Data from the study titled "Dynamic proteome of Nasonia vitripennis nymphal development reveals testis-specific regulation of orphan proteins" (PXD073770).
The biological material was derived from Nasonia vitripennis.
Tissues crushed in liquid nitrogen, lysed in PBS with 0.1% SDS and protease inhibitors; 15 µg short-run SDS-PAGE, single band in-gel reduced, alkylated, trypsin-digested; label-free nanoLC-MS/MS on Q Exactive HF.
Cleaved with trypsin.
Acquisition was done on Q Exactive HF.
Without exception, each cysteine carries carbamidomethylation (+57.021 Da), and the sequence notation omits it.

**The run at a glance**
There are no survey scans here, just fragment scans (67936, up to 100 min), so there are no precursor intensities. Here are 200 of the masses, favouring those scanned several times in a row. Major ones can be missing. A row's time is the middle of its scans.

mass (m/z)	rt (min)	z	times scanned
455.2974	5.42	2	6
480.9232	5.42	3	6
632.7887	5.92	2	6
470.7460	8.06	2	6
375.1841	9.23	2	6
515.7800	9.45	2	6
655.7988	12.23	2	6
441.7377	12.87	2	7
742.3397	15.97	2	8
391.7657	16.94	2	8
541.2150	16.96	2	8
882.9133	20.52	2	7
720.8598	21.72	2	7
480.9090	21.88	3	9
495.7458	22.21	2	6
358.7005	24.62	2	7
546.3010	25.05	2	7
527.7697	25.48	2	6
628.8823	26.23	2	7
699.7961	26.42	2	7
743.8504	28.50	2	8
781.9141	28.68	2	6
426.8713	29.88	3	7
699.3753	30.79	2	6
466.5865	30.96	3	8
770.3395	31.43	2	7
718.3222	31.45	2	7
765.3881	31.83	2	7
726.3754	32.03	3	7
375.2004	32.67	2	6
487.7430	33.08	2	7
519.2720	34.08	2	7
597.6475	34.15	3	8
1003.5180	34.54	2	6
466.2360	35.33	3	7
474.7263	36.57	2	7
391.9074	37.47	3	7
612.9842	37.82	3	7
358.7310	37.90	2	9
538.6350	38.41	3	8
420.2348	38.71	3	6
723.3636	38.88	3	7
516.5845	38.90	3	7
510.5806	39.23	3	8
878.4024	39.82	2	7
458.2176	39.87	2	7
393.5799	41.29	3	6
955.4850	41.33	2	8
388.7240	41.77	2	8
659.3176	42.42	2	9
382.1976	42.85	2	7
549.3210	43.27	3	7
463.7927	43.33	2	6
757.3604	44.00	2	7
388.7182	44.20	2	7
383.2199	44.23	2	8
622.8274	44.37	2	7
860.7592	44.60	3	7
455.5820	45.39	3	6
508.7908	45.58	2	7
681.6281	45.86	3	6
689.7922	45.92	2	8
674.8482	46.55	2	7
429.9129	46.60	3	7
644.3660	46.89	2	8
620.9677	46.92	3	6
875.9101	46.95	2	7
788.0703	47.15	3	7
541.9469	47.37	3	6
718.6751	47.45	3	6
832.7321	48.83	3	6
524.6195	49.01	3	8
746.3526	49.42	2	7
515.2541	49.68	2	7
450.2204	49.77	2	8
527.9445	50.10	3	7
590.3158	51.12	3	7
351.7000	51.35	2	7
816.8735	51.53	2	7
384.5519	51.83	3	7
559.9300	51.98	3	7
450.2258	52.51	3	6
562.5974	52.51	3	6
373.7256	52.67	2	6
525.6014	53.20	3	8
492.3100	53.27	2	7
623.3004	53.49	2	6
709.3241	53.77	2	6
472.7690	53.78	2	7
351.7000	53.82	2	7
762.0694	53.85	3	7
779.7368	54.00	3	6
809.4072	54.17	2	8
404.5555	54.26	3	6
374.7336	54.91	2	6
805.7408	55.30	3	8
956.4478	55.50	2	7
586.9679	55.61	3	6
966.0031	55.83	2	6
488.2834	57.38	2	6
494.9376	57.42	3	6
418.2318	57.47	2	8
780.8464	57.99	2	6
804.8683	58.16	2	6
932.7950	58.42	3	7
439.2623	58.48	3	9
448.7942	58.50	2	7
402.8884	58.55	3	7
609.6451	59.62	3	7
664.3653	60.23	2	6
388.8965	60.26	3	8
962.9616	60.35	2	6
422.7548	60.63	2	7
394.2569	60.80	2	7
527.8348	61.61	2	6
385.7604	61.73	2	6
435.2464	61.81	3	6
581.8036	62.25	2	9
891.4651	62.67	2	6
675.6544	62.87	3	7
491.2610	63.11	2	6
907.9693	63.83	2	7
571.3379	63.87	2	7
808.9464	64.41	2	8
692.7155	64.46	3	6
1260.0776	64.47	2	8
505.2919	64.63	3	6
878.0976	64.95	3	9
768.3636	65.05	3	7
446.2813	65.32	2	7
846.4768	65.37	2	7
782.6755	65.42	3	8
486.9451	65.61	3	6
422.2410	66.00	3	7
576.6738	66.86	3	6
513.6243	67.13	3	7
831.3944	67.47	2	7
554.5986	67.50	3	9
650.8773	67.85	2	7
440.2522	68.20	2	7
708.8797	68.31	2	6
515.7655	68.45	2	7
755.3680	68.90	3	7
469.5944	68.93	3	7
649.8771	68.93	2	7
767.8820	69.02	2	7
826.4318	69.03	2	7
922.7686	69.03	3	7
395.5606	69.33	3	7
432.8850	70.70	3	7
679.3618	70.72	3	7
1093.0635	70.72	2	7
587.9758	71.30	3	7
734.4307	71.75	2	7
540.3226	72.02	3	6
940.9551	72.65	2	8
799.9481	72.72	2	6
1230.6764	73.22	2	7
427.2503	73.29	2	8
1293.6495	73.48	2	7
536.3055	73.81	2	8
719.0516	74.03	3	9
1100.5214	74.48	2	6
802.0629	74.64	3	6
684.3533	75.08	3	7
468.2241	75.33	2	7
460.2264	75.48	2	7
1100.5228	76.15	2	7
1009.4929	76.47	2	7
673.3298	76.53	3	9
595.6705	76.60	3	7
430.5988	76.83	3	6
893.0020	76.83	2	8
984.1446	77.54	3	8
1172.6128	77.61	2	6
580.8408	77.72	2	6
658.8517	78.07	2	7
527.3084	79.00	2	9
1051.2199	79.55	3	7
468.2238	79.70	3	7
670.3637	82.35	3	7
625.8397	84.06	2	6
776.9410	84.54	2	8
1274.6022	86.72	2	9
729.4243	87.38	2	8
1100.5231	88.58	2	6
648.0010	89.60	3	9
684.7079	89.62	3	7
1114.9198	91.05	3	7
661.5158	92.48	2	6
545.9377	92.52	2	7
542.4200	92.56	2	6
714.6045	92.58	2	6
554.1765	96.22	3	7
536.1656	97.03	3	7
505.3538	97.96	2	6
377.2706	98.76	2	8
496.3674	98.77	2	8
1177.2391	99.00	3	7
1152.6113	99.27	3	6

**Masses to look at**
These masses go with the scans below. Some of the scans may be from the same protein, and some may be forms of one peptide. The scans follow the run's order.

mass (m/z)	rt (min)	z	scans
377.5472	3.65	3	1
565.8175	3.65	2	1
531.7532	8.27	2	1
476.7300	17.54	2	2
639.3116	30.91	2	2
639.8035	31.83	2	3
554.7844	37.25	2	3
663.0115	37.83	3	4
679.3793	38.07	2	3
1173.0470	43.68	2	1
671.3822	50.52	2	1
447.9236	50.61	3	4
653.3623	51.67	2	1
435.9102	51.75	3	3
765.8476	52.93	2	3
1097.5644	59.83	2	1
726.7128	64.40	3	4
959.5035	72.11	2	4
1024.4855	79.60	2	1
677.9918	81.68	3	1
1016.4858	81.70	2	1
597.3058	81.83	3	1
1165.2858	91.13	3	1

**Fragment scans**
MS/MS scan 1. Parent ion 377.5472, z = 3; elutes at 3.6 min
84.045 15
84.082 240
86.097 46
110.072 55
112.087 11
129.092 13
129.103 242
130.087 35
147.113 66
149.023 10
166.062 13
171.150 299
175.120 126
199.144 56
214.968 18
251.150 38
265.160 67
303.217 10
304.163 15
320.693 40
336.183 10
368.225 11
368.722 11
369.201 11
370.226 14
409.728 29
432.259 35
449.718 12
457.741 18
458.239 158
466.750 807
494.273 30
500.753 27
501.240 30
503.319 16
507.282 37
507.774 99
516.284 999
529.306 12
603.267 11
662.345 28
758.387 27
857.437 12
Explained peaks:
imm E-H2O 84.045
imm K-NH3 84.082
imm R-NH3 112.087
a2+ 171.150
y1+ 175.120
b2+ 199.144
y2+ 304.163
y6++ 409.728
y3+ 432.259
y7-H2O++ 457.741
y7-NH3++ 458.239
y7++ 466.750
internal-NRTE 501.240
y8-H2O++ 507.282
y8-NH3++ 507.774
y8++ 516.284
y5+ 662.345
ID: VVNRTEKER
Estimated confidence: 0.99

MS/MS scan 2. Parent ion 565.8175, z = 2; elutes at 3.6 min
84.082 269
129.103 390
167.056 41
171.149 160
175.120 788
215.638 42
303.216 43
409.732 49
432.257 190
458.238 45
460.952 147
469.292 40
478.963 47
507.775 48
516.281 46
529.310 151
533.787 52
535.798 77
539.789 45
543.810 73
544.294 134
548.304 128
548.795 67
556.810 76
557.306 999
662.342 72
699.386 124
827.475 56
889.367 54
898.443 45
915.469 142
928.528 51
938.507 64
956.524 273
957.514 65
Same neutral mass as scan 1, at another charge and at about the same time. Recurring here: that scan's y1+, y3+, y5+, y6++ and y8++.
Explained peaks:
imm K-NH3 84.082
a2+ 171.149
y1+ 175.120
y6++ 409.732
y3+ 432.257
y7-NH3++ 458.238
b4+ 469.292
y8-NH3++ 507.775
y8++ 516.281
precursor-H2O++ 556.810
precursor-NH3++ 557.306
y5+ 662.342
b6+ 699.386
b7+ 827.475
y7-NH3+ 915.469
a8+ 928.528
b8-H2O+ 938.507
b8+ 956.524
ID: VVNRTEKER
Estimated confidence: 0.99

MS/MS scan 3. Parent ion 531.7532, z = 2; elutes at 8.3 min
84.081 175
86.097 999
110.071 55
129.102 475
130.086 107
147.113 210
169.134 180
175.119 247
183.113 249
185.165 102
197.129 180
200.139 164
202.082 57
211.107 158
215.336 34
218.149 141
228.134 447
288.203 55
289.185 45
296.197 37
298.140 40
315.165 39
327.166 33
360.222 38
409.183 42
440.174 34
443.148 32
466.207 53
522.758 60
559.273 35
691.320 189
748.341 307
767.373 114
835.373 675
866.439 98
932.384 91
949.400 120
Explained peaks:
imm K-NH3 84.081
imm L/I 86.097
y1-H2O+ 129.102
y1-NH3+ 130.086
y1+ 147.113
a2+ 200.139
internal-NS 202.082
b2-NH3+ 211.107
y2+ 218.149
b2+ 228.134
y3+ 289.185
b3-NH3+ 298.140
b3+ 315.165
y4+ 360.222
y9-H2O++ 409.183
y10-H2O++ 466.207
y7+ 691.320
y8+ 748.341
y9+ 835.373
y10-NH3+ 932.384
ID: LNSGCGNAAAK
Estimated confidence: 0.99

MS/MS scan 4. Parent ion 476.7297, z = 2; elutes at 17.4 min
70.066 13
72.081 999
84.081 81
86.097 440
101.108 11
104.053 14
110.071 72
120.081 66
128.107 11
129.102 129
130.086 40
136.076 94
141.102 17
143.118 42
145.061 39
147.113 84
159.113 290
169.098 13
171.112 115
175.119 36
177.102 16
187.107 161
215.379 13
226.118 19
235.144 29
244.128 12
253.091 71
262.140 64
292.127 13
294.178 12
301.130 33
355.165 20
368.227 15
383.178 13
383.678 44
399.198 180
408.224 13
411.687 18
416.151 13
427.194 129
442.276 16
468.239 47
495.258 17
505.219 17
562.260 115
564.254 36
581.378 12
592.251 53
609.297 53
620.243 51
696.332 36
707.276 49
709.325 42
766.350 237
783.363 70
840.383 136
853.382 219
Explained peaks:
imm V 72.081
imm K-NH3 84.081
imm K 101.108
imm H 110.071
imm F 120.081
y1-H2O+ 129.102
y1-NH3+ 130.086
imm Y 136.076
internal-SG 145.061
y1+ 147.113
a2+ 159.113
b2-H2O+ 169.098
b2+ 187.107
b3-H2O+ 226.118
b3+ 244.128
internal-HD 253.091
y2+ 262.140
internal-SGF 292.127
internal-YH 301.130
y5++ 355.165
y6++ 383.678
y3+ 399.198
y7++ 427.194
internal-GFYH 505.219
y4+ 562.260
y5+ 709.325
y6+ 766.350
y7+ 853.382
ID: VSGFYHDK
Estimated confidence: 0.99
Likely also present: LGSSNSNFK/2 at m/z 477.24, with b2+ 171.112, y2+ 294.178, y3+ 408.224, y4+ 495.258, y5+ 609.297, y6+ 696.332, y7+ 783.363, y8+ 840.383

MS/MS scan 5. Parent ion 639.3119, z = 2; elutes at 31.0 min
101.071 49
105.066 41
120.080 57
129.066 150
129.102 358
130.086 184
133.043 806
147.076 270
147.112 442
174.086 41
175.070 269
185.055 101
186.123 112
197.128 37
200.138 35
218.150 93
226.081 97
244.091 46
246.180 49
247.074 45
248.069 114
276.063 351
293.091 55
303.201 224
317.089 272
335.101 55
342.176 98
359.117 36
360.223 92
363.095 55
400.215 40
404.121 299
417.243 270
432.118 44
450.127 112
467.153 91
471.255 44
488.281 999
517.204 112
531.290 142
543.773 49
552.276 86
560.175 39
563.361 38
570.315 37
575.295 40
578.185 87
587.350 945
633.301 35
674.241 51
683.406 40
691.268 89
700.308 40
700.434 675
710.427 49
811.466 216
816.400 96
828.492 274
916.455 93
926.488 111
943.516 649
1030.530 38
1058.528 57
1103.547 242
Explained peaks:
imm Q 101.071
y1-H2O+ 129.102
y1-NH3+ 130.086
imm C(cam) 133.043
a2+ 147.076
y1+ 147.112
b2+ 175.070
internal-DQ 244.091
y2+ 246.180
internal-SC 248.069
internal-CD 276.063
y3+ 303.201
b3-H2O+ 317.089
b3+ 335.101
internal-VANG 342.176
internal-SCD 363.095
y4-NH3+ 400.215
internal-CDQ 404.121
y4+ 417.243
b4-H2O+ 432.118
b4+ 450.127
y5-NH3+ 471.255
y5+ 488.281
internal-CDQL 517.204
y10++ 552.276
b5-H2O+ 560.175
b5+ 578.185
y6+ 587.350
b6-NH3+ 674.241
y7-NH3+ 683.406
b6+ 691.268
y7+ 700.434
y8-NH3+ 811.466
y8+ 828.492
y9-NH3+ 926.488
y9+ 943.516
y10+ 1103.547
ID: SSCDQLVANGVK
Estimated confidence: 0.99

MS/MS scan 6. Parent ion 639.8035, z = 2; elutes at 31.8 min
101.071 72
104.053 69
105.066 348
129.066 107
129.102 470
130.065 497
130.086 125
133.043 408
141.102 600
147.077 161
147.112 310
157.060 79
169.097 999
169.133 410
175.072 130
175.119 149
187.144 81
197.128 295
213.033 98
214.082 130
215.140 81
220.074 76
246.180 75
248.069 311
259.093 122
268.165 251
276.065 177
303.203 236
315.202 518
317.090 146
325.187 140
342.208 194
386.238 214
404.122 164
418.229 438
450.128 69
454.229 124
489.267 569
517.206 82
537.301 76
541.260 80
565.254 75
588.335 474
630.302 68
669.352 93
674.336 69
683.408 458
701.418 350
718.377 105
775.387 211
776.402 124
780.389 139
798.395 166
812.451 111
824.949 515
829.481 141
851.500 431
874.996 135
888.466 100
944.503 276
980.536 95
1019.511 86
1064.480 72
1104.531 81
Relative to scan 5, the neutral mass is about 0.98 Da heavier. Recurring here: scan 5's b2+, b4+, y1+, y2+ and y3+. Moved by the same mass: scan 5's y4+ to 418.229, y5+ to 489.267, y6+ to 588.335, y7+ to 701.418, y8+ to 829.481.
Explained peaks:
imm Q 101.071
y1-H2O+ 129.102
y1-NH3+ 130.086
imm C(cam) 133.043
a2+ 147.077
y1+ 147.112
b2-H2O+ 157.060
b2+ 175.072
y2+ 246.180
y3+ 303.203
b3-H2O+ 317.090
internal-CDQ 404.122
y4+ 418.229
b4+ 450.128
y5+ 489.267
internal-CDQL 517.206
y6+ 588.335
y7+ 701.418
y8-NH3+ 812.451
y8+ 829.481
y9+ 944.503
y10+ 1104.531
ID: SSCDQLVAN[Deamidated]GVK
Estimated confidence: 0.99

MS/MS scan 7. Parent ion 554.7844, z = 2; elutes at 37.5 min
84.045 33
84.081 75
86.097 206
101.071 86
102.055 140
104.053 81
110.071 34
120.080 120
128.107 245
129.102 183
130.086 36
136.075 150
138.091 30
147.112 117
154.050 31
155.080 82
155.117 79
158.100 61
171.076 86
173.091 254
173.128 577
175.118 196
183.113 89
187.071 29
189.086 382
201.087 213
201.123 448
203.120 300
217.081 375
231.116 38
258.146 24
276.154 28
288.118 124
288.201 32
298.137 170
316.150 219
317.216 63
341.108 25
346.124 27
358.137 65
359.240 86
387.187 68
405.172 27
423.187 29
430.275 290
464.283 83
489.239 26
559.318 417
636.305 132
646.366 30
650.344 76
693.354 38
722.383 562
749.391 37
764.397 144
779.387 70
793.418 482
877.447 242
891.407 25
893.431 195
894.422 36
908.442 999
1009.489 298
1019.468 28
Explained peaks:
imm E-H2O 84.045
imm L/I 86.097
imm E 102.055
imm Y 136.075
internal-EA-CO 173.091
a2+ 173.128
y1+ 175.118
b2-H2O+ 183.113
internal-DA 187.071
internal-TD-CO 189.086
internal-EA 201.087
b2+ 201.123
internal-TD 217.081
internal-TDA 288.118
y2+ 288.201
b3-H2O+ 298.137
b3+ 316.150
y3+ 359.240
b4+ 387.187
y4+ 430.275
y5+ 559.318
y6+ 722.383
y7+ 793.418
y8-NH3+ 891.407
y8+ 908.442
y9+ 1009.489
ID: VTDAYEAAIR
Estimated confidence: 0.99

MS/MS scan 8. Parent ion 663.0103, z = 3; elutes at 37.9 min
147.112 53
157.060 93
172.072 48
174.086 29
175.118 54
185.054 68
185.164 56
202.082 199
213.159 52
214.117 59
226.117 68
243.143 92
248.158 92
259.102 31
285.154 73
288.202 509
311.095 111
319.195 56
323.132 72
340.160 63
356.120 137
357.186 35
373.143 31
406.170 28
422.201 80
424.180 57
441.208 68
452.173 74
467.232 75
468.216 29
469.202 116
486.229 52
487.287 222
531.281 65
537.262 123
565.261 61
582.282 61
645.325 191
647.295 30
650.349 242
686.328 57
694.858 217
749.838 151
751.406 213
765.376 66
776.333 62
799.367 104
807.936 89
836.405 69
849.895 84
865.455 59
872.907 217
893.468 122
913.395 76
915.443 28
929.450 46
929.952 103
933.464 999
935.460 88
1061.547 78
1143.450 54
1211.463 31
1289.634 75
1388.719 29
Explained peaks:
y1+ 147.112
internal-NG 172.072
a2+ 174.086
b2-NH3+ 185.054
internal-LV-CO 185.164
b2+ 202.082
internal-LV 213.159
internal-VN 214.117
internal-NK 243.143
y2+ 248.158
b3+ 259.102
internal-GNL 285.154
y3+ 319.195
b4-NH3+ 356.120
internal-NNK 357.186
b4+ 373.143
y9++ 467.232
b5-H2O+ 468.216
b5-NH3+ 469.202
b5+ 486.229
y5+ 487.287
y10++ 531.281
b6-NH3+ 582.282
y12++ 645.325
y6+ 650.349
y13++ 694.858
y14++ 751.406
y7+ 765.376
y15++ 807.936
y8+ 836.405
y17++ 893.468
y9-H2O+ 915.443
y9+ 933.464
y10+ 1061.547
y12+ 1289.634
y13+ 1388.719
ID: SNGNLLVNNKPADYPAATK
Estimated confidence: 0.99

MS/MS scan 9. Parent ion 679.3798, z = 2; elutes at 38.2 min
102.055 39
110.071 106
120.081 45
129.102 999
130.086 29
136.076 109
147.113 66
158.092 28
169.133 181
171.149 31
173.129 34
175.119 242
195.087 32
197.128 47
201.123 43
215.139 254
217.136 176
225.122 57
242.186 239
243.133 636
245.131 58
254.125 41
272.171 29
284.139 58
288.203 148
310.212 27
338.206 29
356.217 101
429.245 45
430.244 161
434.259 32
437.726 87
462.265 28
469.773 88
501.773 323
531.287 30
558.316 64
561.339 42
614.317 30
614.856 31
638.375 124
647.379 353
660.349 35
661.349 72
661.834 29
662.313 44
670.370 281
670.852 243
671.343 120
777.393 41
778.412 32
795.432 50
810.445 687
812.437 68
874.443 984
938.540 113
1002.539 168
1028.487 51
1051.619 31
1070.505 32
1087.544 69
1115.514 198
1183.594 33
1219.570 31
Explained peaks:
a1+ 102.055
y1-NH3+ 158.092
internal-PV-CO 169.133
y1+ 175.119
internal-PV 197.128
a2+ 215.139
b2-H2O+ 225.122
internal-IK 242.186
b2+ 243.133
y2+ 288.203
b3-H2O+ 338.206
b3+ 356.217
y7++ 437.726
y8-CH4SO++ 469.773
y8++ 501.773
y4+ 531.287
y9++ 558.316
y10++ 614.856
precursor-CH4SO++ 647.379
precursor-H2O++ 670.370
y6+ 777.393
b7-NH3+ 810.445
y7+ 874.443
y8-CH4SO+ 938.540
y8+ 1002.539
y9-CH4SO+ 1051.619
ID: ELIKPVM[Oxidation]NELR
Estimated confidence: 0.99

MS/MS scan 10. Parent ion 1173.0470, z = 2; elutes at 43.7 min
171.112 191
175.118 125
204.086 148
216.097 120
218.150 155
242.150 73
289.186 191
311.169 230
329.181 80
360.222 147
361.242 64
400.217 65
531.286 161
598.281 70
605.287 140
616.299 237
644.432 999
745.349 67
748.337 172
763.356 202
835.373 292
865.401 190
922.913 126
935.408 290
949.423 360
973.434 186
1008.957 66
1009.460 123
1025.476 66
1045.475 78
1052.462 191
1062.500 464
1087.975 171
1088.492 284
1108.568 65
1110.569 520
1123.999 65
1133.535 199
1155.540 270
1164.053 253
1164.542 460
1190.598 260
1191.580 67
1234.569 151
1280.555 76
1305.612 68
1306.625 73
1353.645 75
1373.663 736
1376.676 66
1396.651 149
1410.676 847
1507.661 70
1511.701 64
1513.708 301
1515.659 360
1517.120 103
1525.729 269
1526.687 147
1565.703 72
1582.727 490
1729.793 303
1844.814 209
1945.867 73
Relative to scan 3, the neutral mass is about 1282.59 Da heavier. The peaks in common include that scan's y2+, y3+, y4+, y8+ and y9+.
Explained peaks:
b2+ 171.112
y2+ 218.150
b3+ 242.150
y3+ 289.186
b4-H2O+ 311.169
b4+ 329.181
y4+ 360.222
b5+ 400.217
y6+ 531.286
b7-H2O+ 598.281
b7+ 616.299
b8-H2O+ 745.349
y8+ 748.337
b8+ 763.356
y9+ 835.373
y17++ 865.401
y18++ 922.913
b10+ 935.408
y10+ 949.423
y19++ 973.434
y20++ 1008.957
y20++ isotope 1009.460
y11-NH3+ 1045.475
y21++ 1052.462
y11+ 1062.500
y22++ 1087.975
precursor-H2O++ 1164.053
precursor-NH3++ 1164.542
y12+ 1190.598
y13+ 1353.645
b14+ 1396.651
y14+ 1410.676
y16-NH3+ 1565.703
y16+ 1582.727
y17+ 1729.793
y18+ 1844.814
y19+ 1945.867
ID: VAASATDFGN[Deamidated]GYKLNSGCGNAAAK
Estimated confidence: 0.98

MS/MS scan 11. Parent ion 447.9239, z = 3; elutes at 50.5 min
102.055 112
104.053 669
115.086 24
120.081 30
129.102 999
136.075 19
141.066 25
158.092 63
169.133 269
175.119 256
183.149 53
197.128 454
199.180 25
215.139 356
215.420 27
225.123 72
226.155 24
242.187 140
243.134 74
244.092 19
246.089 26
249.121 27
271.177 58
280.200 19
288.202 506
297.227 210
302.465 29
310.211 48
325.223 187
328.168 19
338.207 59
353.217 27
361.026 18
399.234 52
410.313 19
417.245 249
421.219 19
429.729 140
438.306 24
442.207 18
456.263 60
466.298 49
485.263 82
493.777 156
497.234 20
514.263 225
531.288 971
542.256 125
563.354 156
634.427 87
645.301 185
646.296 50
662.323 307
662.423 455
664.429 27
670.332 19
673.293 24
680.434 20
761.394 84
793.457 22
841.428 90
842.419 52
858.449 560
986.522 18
Against scan 9, the neutral mass is about 16.00 Da lighter. The peaks in common include scan 9's b2+, y1+, y2+ and y4+. Shifted by that mass, divided by the ion's charge: that scan's y6+ to 761.394, y7+ to 858.449, y7++ to 429.729, y8++ to 493.777.
Explained peaks:
a1+ 102.055
imm M 104.053
y1-NH3+ 158.092
internal-PV-CO 169.133
y1+ 175.119
internal-PV 197.128
a2+ 215.139
b2-H2O+ 225.123
internal-KP 226.155
internal-IK 242.187
b2+ 243.134
internal-NE 244.092
internal-MN 246.089
y2-NH3+ 271.177
y2+ 288.202
internal-KPV 325.223
internal-PVM 328.168
b3-H2O+ 338.207
y3-H2O+ 399.234
y3+ 417.245
y7-NH3++ 421.219
y7++ 429.729
internal-IKPV 438.306
internal-KPVM 456.263
b4-H2O+ 466.298
y8-NH3++ 485.263
y8++ 493.777
y4-NH3+ 514.263
y4+ 531.288
b5-H2O+ 563.354
y5-NH3+ 645.301
y5+ 662.323
b6-H2O+ 662.423
b6+ 680.434
y6+ 761.394
b7-H2O+ 793.457
y7-NH3+ 841.428
y7+ 858.449
ID: ELIKPVMNELR
Estimated confidence: 0.99

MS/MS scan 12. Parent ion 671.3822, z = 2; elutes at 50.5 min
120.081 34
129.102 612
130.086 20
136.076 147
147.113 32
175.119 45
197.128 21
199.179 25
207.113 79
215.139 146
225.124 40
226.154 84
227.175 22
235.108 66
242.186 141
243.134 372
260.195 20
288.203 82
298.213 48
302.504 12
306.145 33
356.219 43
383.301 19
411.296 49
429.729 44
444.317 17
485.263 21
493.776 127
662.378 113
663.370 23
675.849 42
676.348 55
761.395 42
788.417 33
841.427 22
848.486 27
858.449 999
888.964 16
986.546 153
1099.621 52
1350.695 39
The same neutral mass as scan 11, in a different charge state and at about the same time. Recurring here: scan 11's b2+, y1+, y2+, y6+, y7+, y7++ and y8++.
Explained peaks:
y1+ 175.119
internal-PV 197.128
internal-LI-CO 199.179
a2+ 215.139
b2-H2O+ 225.124
internal-KP 226.154
internal-LI 227.175
internal-IK 242.186
b2+ 243.134
y2+ 288.203
b3+ 356.219
y7++ 429.729
y8-NH3++ 485.263
y8++ 493.776
precursor-H2O++ 662.378
y6+ 761.395
y7-NH3+ 841.427
y7+ 858.449
y8+ 986.546
y9+ 1099.621
ID: ELIKPVMNELR
Estimated confidence: 0.99

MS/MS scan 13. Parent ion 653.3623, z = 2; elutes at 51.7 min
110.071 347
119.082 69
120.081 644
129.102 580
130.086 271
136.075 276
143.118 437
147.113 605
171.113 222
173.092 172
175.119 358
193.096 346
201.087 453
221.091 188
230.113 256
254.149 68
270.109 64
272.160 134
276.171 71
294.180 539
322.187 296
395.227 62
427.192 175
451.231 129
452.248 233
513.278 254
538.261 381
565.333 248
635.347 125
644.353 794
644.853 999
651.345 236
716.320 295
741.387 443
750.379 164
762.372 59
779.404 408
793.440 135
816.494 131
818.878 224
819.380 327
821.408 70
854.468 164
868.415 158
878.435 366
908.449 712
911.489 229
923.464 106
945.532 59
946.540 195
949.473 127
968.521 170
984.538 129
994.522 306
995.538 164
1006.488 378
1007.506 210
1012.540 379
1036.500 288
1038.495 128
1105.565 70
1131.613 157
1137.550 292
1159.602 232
Explained peaks:
imm F 120.081
y1-H2O+ 129.102
y1-NH3+ 130.086
y1+ 147.113
y2-H2O+ 276.171
y2+ 294.180
y3+ 395.227
y4+ 452.248
b4+ 513.278
y5+ 565.333
precursor-H2O++ 644.353
precursor-NH3++ 644.853
b6+ 741.387
y7+ 793.440
b7+ 854.468
b8+ 911.489
a9+ 984.538
b9-H2O+ 994.522
b9+ 1012.540
a10+ 1131.613
b10+ 1159.602
ID: QRLDVELGTFK
Estimated confidence: 0.99
Likely also present: GITQEQLSEFR/2 at m/z 654.33, with b2+ 171.113, y1+ 175.119, b3+ 272.160, y2+ 322.187, y3+ 451.231, y4+ 538.261, y5+ 651.345, y6+ 779.404, y7+ 908.449, y8+ 1036.500, y9+ 1137.550

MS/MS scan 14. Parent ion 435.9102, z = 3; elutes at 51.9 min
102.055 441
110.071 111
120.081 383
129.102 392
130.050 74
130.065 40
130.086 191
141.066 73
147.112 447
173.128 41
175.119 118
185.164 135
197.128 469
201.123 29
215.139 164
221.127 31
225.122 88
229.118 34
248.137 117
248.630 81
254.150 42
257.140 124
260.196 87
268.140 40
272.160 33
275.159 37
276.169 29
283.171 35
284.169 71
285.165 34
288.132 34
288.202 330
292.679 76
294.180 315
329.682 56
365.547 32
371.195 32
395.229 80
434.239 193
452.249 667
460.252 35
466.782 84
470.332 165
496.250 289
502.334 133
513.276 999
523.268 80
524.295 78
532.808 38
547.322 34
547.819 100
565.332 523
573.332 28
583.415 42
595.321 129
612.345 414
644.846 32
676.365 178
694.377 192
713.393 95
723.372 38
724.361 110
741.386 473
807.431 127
The same neutral mass as scan 13, at another charge and at about the same time. Shared peaks include scan 13's b4+, b6+, y1+, y2+, y3+, y4+ and y5+.
Explained peaks:
imm E 102.055
imm F 120.081
y1-H2O+ 129.102
y1-NH3+ 130.086
y1+ 147.112
internal-LD-CO 201.123
internal-LD 229.118
b4-H2O++ 248.137
b4-NH3++ 248.630
internal-LGT-H2O 254.150
b4++ 257.140
b2-NH3+ 268.140
internal-LGT 272.160
y2-H2O+ 276.169
y5++ 283.171
b2+ 285.165
y2+ 294.180
b6++ 371.195
y3+ 395.229
y4-H2O+ 434.239
y4+ 452.249
b4-NH3+ 496.250
b4+ 513.276
y5-H2O+ 547.322
y5+ 565.332
b5-NH3+ 595.321
b5+ 612.345
y6-H2O+ 676.365
y6+ 694.377
a6+ 713.393
b6-H2O+ 723.372
b6-NH3+ 724.361
b6+ 741.386
ID: QRLDVELGTFK
Estimated confidence: 0.99

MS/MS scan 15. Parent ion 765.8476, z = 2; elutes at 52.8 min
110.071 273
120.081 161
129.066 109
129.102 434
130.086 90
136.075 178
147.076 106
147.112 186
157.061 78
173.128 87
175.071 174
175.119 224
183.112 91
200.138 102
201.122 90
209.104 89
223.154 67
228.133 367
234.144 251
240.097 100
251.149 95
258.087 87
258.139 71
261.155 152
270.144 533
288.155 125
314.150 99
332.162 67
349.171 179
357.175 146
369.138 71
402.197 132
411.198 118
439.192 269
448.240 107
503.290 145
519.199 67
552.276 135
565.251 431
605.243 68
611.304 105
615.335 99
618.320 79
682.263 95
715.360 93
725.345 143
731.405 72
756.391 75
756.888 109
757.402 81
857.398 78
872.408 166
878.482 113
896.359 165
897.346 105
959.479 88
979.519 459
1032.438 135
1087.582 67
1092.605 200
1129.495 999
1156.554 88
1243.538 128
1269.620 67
Explained peaks:
imm F 120.081
y1-H2O+ 129.102
y1-NH3+ 130.086
imm Y 136.075
a2+ 147.076
y1+ 147.112
b2-H2O+ 157.061
internal-SL-CO 173.128
b2+ 175.071
internal-SL-H2O 183.112
internal-LN-CO 200.138
internal-SL 201.122
internal-LN 228.133
y2+ 234.144
b3-H2O+ 270.144
b3+ 288.155
y3+ 349.171
b4+ 402.197
y4+ 448.240
internal-NPCF 519.199
y9++ 565.251
y5+ 611.304
internal-PCFNY 682.263
y6+ 725.345
y7+ 872.408
y8+ 1032.438
y9+ 1129.495
y10+ 1243.538
ID: SSLNPCFNYVDSK
Estimated confidence: 0.99

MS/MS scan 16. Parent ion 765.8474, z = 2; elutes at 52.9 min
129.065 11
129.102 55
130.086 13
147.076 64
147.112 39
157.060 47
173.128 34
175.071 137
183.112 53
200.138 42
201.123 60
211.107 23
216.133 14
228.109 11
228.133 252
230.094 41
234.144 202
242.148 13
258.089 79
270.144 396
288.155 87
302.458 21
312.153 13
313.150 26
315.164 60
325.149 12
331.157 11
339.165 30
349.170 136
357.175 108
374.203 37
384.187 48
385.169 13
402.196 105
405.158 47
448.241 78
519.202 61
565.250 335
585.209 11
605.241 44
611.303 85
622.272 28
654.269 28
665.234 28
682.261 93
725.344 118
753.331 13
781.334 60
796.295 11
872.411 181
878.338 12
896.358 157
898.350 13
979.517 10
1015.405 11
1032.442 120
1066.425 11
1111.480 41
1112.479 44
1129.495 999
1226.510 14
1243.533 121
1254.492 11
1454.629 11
The same precursor as scan 15 and at about the same time. The peaks in common include scan 15's y4+, y5+, y6+, y7+, y8+, y9+, y9++ and y10+.
Explained peaks:
y1-H2O+ 129.102
y1-NH3+ 130.086
a2+ 147.076
y1+ 147.112
b2-H2O+ 157.060
internal-SL-CO 173.128
b2+ 175.071
internal-SL-H2O 183.112
internal-LN-CO 200.138
internal-SL 201.123
y2-H2O+ 216.133
internal-LN 228.133
internal-PC-CO 230.094
y2+ 234.144
internal-PC 258.089
b3-H2O+ 270.144
b3+ 288.155
internal-SLN 315.164
y3-H2O+ 331.157
y3+ 349.170
a4+ 374.203
b4-H2O+ 384.187
b4-NH3+ 385.169
b4+ 402.196
internal-PCF 405.158
y4+ 448.241
internal-NPCF 519.202
y9++ 565.250
internal-CFNY 585.209
y5+ 611.303
y10++ 622.272
internal-PCFNY 682.261
y6+ 725.344
internal-PCFNYV 781.334
y7+ 872.411
y8+ 1032.442
b9-NH3+ 1066.425
y9-H2O+ 1111.480
y9-H2O+ isotope 1112.479
y9+ 1129.495
y10-NH3+ 1226.510
y10+ 1243.533
ID: SSLNPCFNYVDSK
Estimated confidence: 0.99

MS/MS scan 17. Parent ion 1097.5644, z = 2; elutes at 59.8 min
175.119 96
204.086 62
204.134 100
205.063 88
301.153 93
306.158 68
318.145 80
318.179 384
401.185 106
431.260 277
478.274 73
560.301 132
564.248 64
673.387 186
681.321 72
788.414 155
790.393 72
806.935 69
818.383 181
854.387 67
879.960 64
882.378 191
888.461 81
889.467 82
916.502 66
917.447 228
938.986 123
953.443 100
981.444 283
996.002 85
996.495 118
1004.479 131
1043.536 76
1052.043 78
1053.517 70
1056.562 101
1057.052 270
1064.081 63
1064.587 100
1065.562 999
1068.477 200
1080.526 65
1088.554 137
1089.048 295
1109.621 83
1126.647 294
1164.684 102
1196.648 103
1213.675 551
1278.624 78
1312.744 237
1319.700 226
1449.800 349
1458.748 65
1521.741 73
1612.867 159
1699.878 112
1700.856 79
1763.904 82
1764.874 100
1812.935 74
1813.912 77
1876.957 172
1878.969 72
Explained peaks:
y2+ 204.134
b2+ 205.063
y3-NH3+ 301.153
b3+ 318.145
y3+ 318.179
b4-H2O+ 401.185
y4+ 431.260
y5+ 560.301
b5-H2O+ 564.248
y6+ 673.387
b6-CH4SO+ 681.321
y7+ 788.414
y14++ 806.935
b7-CH4SO+ 818.383
a7+ 854.387
y15-NH3++ 879.960
b7+ 882.378
y15++ 888.461
y8+ 916.502
b8-CH4SO+ 917.447
b16++ 938.986
b8+ 981.444
b17++ 996.002
b17++ isotope 996.495
b9-CH4SO+ 1004.479
precursor-CH4SO++ 1065.562
b9+ 1068.477
precursor-H2O++ 1088.554
precursor-NH3++ 1089.048
y10-NH3+ 1109.621
y10+ 1126.647
y11-NH3+ 1196.648
y11+ 1213.675
b11+ 1278.624
y12+ 1312.744
y13+ 1449.800
b13+ 1521.741
y14+ 1612.867
b16+ 1876.957
ID: M[Oxidation]GLTYYHVSPLKDLEINGK
Estimated confidence: 0.99

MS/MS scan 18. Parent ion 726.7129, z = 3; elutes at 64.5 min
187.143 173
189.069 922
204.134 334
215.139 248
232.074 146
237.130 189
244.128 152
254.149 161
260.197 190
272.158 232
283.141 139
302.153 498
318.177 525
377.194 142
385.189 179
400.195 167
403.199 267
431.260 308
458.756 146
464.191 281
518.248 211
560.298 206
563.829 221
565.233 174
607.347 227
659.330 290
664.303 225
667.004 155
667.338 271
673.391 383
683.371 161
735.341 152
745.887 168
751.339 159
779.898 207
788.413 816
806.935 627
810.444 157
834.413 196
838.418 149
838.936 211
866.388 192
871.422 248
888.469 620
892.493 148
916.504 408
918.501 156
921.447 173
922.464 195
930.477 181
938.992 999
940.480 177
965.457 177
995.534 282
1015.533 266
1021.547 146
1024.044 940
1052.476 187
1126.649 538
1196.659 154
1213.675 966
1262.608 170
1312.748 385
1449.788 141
Against scan 17, this peptide measures about 16.00 Da lighter. The peaks in common include that scan's y7+, y8+, y10+, y11+, y12+, y13+, y14++ and y15++. Moved by the same mass: scan 17's b2+ to 189.069, b3+ to 302.153, b7+ to 866.388, b8+ to 965.457, b9+ to 1052.476.
Explained peaks:
internal-LT-CO 187.143
b2+ 189.069
y2+ 204.134
internal-LT 215.139
internal-KD 244.128
internal-GLT-H2O 254.149
internal-GLT 272.158
b3+ 302.153
y3+ 318.177
b4-H2O+ 385.189
internal-YHV 400.195
b4+ 403.199
y4+ 431.260
y8++ 458.756
internal-YYH 464.191
y5+ 560.298
y10++ 563.829
y11++ 607.347
y6+ 673.391
y7+ 788.413
y14++ 806.935
b7+ 866.388
y15++ 888.469
y8+ 916.504
b16-NH3++ 922.464
y16-NH3++ 930.477
y16++ 938.992
b8+ 965.457
y17++ 995.534
y18-NH3++ 1015.533
y18++ 1024.044
b9+ 1052.476
y10+ 1126.649
y11-NH3+ 1196.659
y11+ 1213.675
b11+ 1262.608
y12+ 1312.748
y13+ 1449.788
ID: MGLTYYHVSPLKDLEINGK
Estimated confidence: 0.99

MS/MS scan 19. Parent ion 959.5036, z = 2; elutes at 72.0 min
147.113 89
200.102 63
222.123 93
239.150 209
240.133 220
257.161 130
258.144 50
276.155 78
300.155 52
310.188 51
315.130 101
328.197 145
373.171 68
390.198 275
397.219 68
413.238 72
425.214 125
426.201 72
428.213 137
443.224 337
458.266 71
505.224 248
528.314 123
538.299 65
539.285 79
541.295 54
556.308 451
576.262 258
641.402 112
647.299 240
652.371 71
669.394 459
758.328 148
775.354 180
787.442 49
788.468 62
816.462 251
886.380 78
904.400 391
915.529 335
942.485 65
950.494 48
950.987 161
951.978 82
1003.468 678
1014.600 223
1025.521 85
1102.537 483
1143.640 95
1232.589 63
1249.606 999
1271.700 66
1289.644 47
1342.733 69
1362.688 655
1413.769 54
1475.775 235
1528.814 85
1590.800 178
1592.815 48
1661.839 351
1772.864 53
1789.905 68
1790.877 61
Explained peaks:
y1+ 147.113
internal-QA 200.102
b2-H2O+ 239.150
b2-NH3+ 240.133
b2+ 257.161
y2-H2O+ 258.144
y2+ 276.155
internal-ADI 300.155
b3-H2O+ 310.188
internal-QAD 315.130
b3+ 328.197
y3-NH3+ 373.171
y3+ 390.198
internal-ADII 413.238
b4-H2O+ 425.214
b4-NH3+ 426.201
internal-QADI 428.213
b4+ 443.224
b8++ 458.266
y4+ 505.224
a5+ 528.314
b5-H2O+ 538.299
b5-NH3+ 539.285
b5+ 556.308
y5+ 576.262
a6+ 641.402
y6+ 647.299
b6-NH3+ 652.371
b6+ 669.394
y7-NH3+ 758.328
y7+ 775.354
a7+ 788.468
b7+ 816.462
y8+ 904.400
b8+ 915.529
precursor-H2O++ 950.494
precursor-NH3++ 950.987
y9+ 1003.468
b9+ 1014.600
y10+ 1102.537
b10+ 1143.640
y11-NH3+ 1232.589
y11+ 1249.606
b11+ 1271.700
b12+ 1342.733
y12+ 1362.688
b13+ 1413.769
y13+ 1475.775
y14+ 1590.800
y15+ 1661.839
y16-NH3+ 1772.864
y16+ 1789.905
ID: KQADIIFVVEQAADNEK
Estimated confidence: 0.99

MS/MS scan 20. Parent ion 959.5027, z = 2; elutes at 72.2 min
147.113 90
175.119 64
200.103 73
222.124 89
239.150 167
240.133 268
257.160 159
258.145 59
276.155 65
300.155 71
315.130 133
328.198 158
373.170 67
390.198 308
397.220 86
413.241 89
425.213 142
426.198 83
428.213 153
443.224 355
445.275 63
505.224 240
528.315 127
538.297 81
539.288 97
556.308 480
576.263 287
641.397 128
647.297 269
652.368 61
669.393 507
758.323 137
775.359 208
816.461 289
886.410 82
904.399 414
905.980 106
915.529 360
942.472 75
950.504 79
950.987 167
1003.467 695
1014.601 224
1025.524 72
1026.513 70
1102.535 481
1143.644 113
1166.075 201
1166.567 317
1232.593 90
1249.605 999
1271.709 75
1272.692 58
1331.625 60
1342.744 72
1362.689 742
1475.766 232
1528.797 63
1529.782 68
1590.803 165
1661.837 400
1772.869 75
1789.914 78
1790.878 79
The same precursor as scan 19 and at about the same time. Recurring here: that scan's y8+, y9+, y10+, y11+, y12+, y13+, y14+ and y15+.
Explained peaks:
y1+ 147.113
internal-QA 200.103
b2-H2O+ 239.150
b2-NH3+ 240.133
b2+ 257.160
y2-H2O+ 258.145
y2+ 276.155
internal-ADI 300.155
internal-QAD 315.130
b3+ 328.198
y3-NH3+ 373.170
y3+ 390.198
internal-ADII 413.241
b4-H2O+ 425.213
b4-NH3+ 426.198
internal-QADI 428.213
b4+ 443.224
y4+ 505.224
a5+ 528.315
b5-H2O+ 538.297
b5+ 556.308
y5+ 576.263
a6+ 641.397
y6+ 647.297
b6-NH3+ 652.368
b6+ 669.393
y7+ 775.359
b7+ 816.461
y8+ 904.399
b8+ 915.529
precursor-NH3++ 950.987
y9+ 1003.467
b9+ 1014.601
y10+ 1102.535
b10+ 1143.644
y11+ 1249.605
b11+ 1271.709
b12+ 1342.744
y12+ 1362.689
y13+ 1475.766
b14+ 1528.797
y14+ 1590.803
y15+ 1661.837
y16-NH3+ 1772.869
ID: KQADIIFVVEQAADNEK
Estimated confidence: 0.99

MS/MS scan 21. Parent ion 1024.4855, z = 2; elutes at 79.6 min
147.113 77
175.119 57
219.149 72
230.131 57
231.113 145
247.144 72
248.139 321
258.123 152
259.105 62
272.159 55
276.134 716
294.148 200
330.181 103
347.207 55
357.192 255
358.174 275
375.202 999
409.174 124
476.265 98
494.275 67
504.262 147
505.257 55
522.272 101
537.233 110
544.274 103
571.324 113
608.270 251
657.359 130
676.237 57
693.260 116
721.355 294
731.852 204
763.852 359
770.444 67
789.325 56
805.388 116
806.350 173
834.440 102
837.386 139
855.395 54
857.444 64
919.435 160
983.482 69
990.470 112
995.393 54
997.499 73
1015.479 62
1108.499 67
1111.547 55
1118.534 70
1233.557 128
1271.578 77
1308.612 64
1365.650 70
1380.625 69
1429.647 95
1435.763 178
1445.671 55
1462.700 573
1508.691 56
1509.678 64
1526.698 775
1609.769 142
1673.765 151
Explained peaks:
y1+ 147.113
internal-FV-CO 219.149
internal-FV 247.144
a2+ 248.139
b2-H2O+ 258.123
b2-NH3+ 259.105
b2+ 276.134
y2+ 294.148
a3+ 347.207
b3-H2O+ 357.192
b3-NH3+ 358.174
b3+ 375.202
y3+ 409.174
a4+ 494.275
b4-H2O+ 504.262
b4+ 522.272
y4+ 537.233
y5-CH4SO+ 544.274
y5+ 608.270
y6-CH4SO+ 657.359
y6+ 721.355
y13-CH4SO++ 731.852
y13++ 763.852
y7-CH4SO+ 770.444
y14-CH4SO++ 805.388
y7+ 834.440
y14++ 837.386
y8+ 997.499
precursor-H2O++ 1015.479
y9+ 1111.547
y10+ 1271.578
y12-CH4SO+ 1365.650
y12+ 1429.647
y13-CH4SO+ 1462.700
y13-H2O+ 1508.691
y13-NH3+ 1509.678
y13+ 1526.698
y14-CH4SO+ 1609.769
y14+ 1673.765
ID: QFVFPGTCNYILAQDM[Oxidation]K
Estimated confidence: 0.99

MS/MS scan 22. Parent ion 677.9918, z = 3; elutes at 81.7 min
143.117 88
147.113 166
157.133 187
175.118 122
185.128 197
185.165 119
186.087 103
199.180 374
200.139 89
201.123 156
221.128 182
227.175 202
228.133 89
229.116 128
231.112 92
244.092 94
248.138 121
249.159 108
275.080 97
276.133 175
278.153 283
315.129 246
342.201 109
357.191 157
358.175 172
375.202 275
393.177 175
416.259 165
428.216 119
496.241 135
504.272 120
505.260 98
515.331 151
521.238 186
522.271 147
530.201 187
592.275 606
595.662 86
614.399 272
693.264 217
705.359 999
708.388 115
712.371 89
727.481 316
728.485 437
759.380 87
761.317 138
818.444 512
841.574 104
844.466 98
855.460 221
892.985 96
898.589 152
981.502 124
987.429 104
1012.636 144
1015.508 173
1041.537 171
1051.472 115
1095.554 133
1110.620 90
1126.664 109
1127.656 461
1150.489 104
Compared with scan 21, this peptide measures about 16.00 Da lighter. The peaks in common include scan 21's b2+, b3+, b4+ and y1+. Shifted by that mass: scan 21's y2+ to 278.153, y3+ to 393.177, y4+ to 521.238, y5+ to 592.275, y6+ to 705.359.
Explained peaks:
y1+ 147.113
a2+ 248.138
b2+ 276.133
y2+ 278.153
internal-AQD 315.129
b3-H2O+ 357.191
b3-NH3+ 358.175
b3+ 375.202
y3+ 393.177
internal-LAQD 428.216
y4+ 521.238
b4+ 522.271
internal-PGTCN 530.201
y5+ 592.275
internal-PGTCNY 693.264
y6+ 705.359
b7-H2O+ 759.380
y7+ 818.444
y8+ 981.502
b9+ 1051.472
y9+ 1095.554
ID: QFVFPGTCNYILAQDMK
Estimated confidence: 0.99
Likely also present: LLDNGLIVVGLAR/2 at m/z 676.92, with y1+ 175.118, b2+ 227.175, b3+ 342.201, y4+ 416.259, y5+ 515.331, y6+ 614.399, y7+ 727.481

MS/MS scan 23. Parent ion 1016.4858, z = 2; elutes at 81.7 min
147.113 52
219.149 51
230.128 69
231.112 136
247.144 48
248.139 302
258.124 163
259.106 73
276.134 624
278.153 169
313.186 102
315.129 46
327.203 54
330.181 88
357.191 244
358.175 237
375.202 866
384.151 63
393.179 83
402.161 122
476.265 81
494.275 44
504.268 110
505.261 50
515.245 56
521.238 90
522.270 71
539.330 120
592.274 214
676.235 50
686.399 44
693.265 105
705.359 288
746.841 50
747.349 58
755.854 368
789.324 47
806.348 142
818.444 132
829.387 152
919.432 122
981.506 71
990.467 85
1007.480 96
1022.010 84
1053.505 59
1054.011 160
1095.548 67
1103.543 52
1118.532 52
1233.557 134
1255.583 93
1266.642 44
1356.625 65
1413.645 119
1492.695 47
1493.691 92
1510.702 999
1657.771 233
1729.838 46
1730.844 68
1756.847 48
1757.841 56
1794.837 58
Same neutral mass as scan 22, in a different charge state and at about the same time. Recurring here: scan 22's y2+, y3+, y4+, y5+, y6+, y7+, y8+ and y9+.
Explained peaks:
y1+ 147.113
internal-FV-CO 219.149
internal-FV 247.144
a2+ 248.139
b2-H2O+ 258.124
b2-NH3+ 259.106
b2+ 276.134
y2+ 278.153
internal-LAQ 313.186
internal-AQD 315.129
b3-H2O+ 357.191
b3-NH3+ 358.175
b3+ 375.202
y3+ 393.179
a4+ 494.275
y4+ 521.238
b4+ 522.270
y5+ 592.274
internal-PGTCNY 693.265
y6+ 705.359
y13-H2O++ 746.841
y13-H2O++ isotope 747.349
y13++ 755.854
y7+ 818.444
y14++ 829.387
y8+ 981.506
precursor-H2O++ 1007.480
y9+ 1095.548
y10+ 1255.583
y11+ 1356.625
y12+ 1413.645
y13-H2O+ 1492.695
y13+ 1510.702
y14+ 1657.771
y15+ 1756.847
y15+ isotope 1757.841
ID: QFVFPGTCNYILAQDMK
Estimated confidence: 0.99

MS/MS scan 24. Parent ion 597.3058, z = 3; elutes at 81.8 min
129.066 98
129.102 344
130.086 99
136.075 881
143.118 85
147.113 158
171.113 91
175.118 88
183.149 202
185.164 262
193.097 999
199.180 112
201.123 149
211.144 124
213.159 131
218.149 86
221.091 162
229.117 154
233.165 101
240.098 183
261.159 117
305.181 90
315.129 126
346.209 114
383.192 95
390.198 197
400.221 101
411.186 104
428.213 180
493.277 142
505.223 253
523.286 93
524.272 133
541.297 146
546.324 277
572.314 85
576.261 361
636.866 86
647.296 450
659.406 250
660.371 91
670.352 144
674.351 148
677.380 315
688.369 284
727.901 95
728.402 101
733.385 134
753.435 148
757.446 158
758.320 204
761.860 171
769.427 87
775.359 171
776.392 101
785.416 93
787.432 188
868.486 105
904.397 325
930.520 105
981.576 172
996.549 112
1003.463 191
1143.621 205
Relative to scan 20, this peptide measures about 128.10 Da lighter. Recurring here: scan 20's y1+, y3+, y4+, y5+, y6+, y7+, y8+ and y9+. Moved by the same mass: scan 20's b4+ to 315.129 (b3+ here), b5+ to 428.213 (b4+ here), b6+ to 541.297 (b5+ here), b7+ to 688.369 (b6+ here), b8+ to 787.432 (b7+ here).
Explained peaks:
y1-H2O+ 129.102
y1-NH3+ 130.086
y1+ 147.113
b3+ 315.129
y3+ 390.198
a4+ 400.221
b4-NH3+ 411.186
b4+ 428.213
y4+ 505.223
b5-H2O+ 523.286
b5-NH3+ 524.272
b5+ 541.297
y5+ 576.261
y6+ 647.296
a6+ 660.371
b6-H2O+ 670.352
b6+ 688.369
y7-NH3+ 758.320
b7-H2O+ 769.427
y7+ 775.359
b7+ 787.432
b8-H2O+ 868.486
y8+ 904.397
y9+ 1003.463
ID: QADIIFVVEQAADNEK
Estimated confidence: 0.99

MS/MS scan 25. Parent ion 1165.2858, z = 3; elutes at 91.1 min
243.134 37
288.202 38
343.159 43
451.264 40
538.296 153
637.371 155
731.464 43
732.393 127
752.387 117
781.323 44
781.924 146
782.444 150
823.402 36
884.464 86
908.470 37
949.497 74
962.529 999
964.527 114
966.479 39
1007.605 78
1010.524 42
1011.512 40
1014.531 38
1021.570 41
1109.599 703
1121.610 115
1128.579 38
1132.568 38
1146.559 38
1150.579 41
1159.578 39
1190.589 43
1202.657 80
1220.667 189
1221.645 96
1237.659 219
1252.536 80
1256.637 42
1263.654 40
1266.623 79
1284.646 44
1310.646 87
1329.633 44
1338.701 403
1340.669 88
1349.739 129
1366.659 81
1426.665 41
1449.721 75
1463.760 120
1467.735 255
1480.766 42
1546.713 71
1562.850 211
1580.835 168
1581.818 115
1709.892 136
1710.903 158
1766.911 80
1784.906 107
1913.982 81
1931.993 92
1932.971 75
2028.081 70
Explained peaks:
internal-LE 243.134
y2+ 288.202
internal-VEN 343.159
y3+ 451.264
y4+ 538.296
y5+ 637.371
b14++ 732.393
y6+ 752.387
b15++ 781.924
y15-NH3++ 884.464
y8+ 962.529
y9+ 1109.599
b11+ 1121.610
y19-H2O++ 1128.579
y10+ 1237.659
y11+ 1338.701
b13+ 1349.739
y12-H2O+ 1449.721
b14+ 1463.760
y12+ 1467.735
b15+ 1562.850
y13+ 1580.835
y28-H2O++ 1581.818
b16+ 1709.892
y14-NH3+ 1710.903
b17+ 1766.911
y15+ 1784.906
b18+ 1913.982
y16+ 1931.993
ID: SIIGLLQSHATVENVFGFLETQFPIDVSYLR
Estimated confidence: 0.99

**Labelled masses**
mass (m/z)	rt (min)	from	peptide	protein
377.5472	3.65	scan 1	VVNRTEKER	Apolipophorins (A0A7M7G5E8)
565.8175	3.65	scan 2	VVNRTEKER	Apolipophorins (A0A7M7G5E8)
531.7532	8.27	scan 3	LNSGCGNAAAK	Apolipophorins (A0A7M7G5E8)
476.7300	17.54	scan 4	VSGFYHDK	Apolipophorins (A0A7M7G5E8)
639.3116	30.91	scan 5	SSCDQLVANGVK	Apolipophorins (A0A7M7G5E8)
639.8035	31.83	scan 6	SSCDQLVAN[Deamidated]GVK	Apolipophorins (A0A7M7G5E8)
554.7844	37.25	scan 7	VTDAYEAAIR	Apolipophorins (A0A7M7G5E8)
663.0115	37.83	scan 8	SNGNLLVNNKPADYPAATK	Apolipophorins (A0A7M7G5E8)
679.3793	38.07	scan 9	ELIKPVM[Oxidation]NELR	Apolipophorins (A0A7M7G5E8)
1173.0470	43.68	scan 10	VAASATDFGN[Deamidated]GYKLNSGCGNAAAK	Apolipophorins (A0A7M7G5E8)
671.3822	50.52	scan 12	ELIKPVMNELR	Apolipophorins (A0A7M7G5E8)
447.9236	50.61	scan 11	ELIKPVMNELR	Apolipophorins (A0A7M7G5E8)
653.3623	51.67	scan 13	QRLDVELGTFK	Apolipophorins (A0A7M7G5E8)
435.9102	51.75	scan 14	QRLDVELGTFK	Apolipophorins (A0A7M7G5E8)
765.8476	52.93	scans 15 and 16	SSLNPCFNYVDSK	Apolipophorins (A0A7M7G5E8)
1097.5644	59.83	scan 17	M[Oxidation]GLTYYHVSPLKDLEINGK	Apolipophorins (A0A7M7G5E8)
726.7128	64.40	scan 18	MGLTYYHVSPLKDLEINGK	Apolipophorins (A0A7M7G5E8)
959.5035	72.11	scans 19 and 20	KQADIIFVVEQAADNEK	Apolipophorins (A0A7M7G5E8)
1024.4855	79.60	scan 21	QFVFPGTCNYILAQDM[Oxidation]K	Apolipophorins (A0A7M7G5E8)
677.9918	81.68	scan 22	QFVFPGTCNYILAQDMK	Apolipophorins (A0A7M7G5E8)
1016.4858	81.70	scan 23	QFVFPGTCNYILAQDMK	Apolipophorins (A0A7M7G5E8)
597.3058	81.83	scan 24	QADIIFVVEQAADNEK	Apolipophorins (A0A7M7G5E8)
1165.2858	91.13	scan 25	SIIGLLQSHATVENVFGFLETQFPIDVSYLR	Apolipophorins (A0A7M7G5E8)

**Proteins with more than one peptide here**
- Scans 1, 2, 3, 4, 5, 6, 7, 8, 9, 10, 11, 12, 13, 14, 15, 16, 17, 18, 19, 20, 21, 22, 23, 24 and 25: 15 peptides of Apolipophorins (100120378, A0A7M7G5E8). These scans cover residues 2735-2765, 2828-2844, 2875-2893, 2928-2935, 2958-2981, 2999-3011, 3015-3026, 3076-3092, 3096-3106, 3180-3200, 3244-3262 and 3375-3383 of its 3385 residues.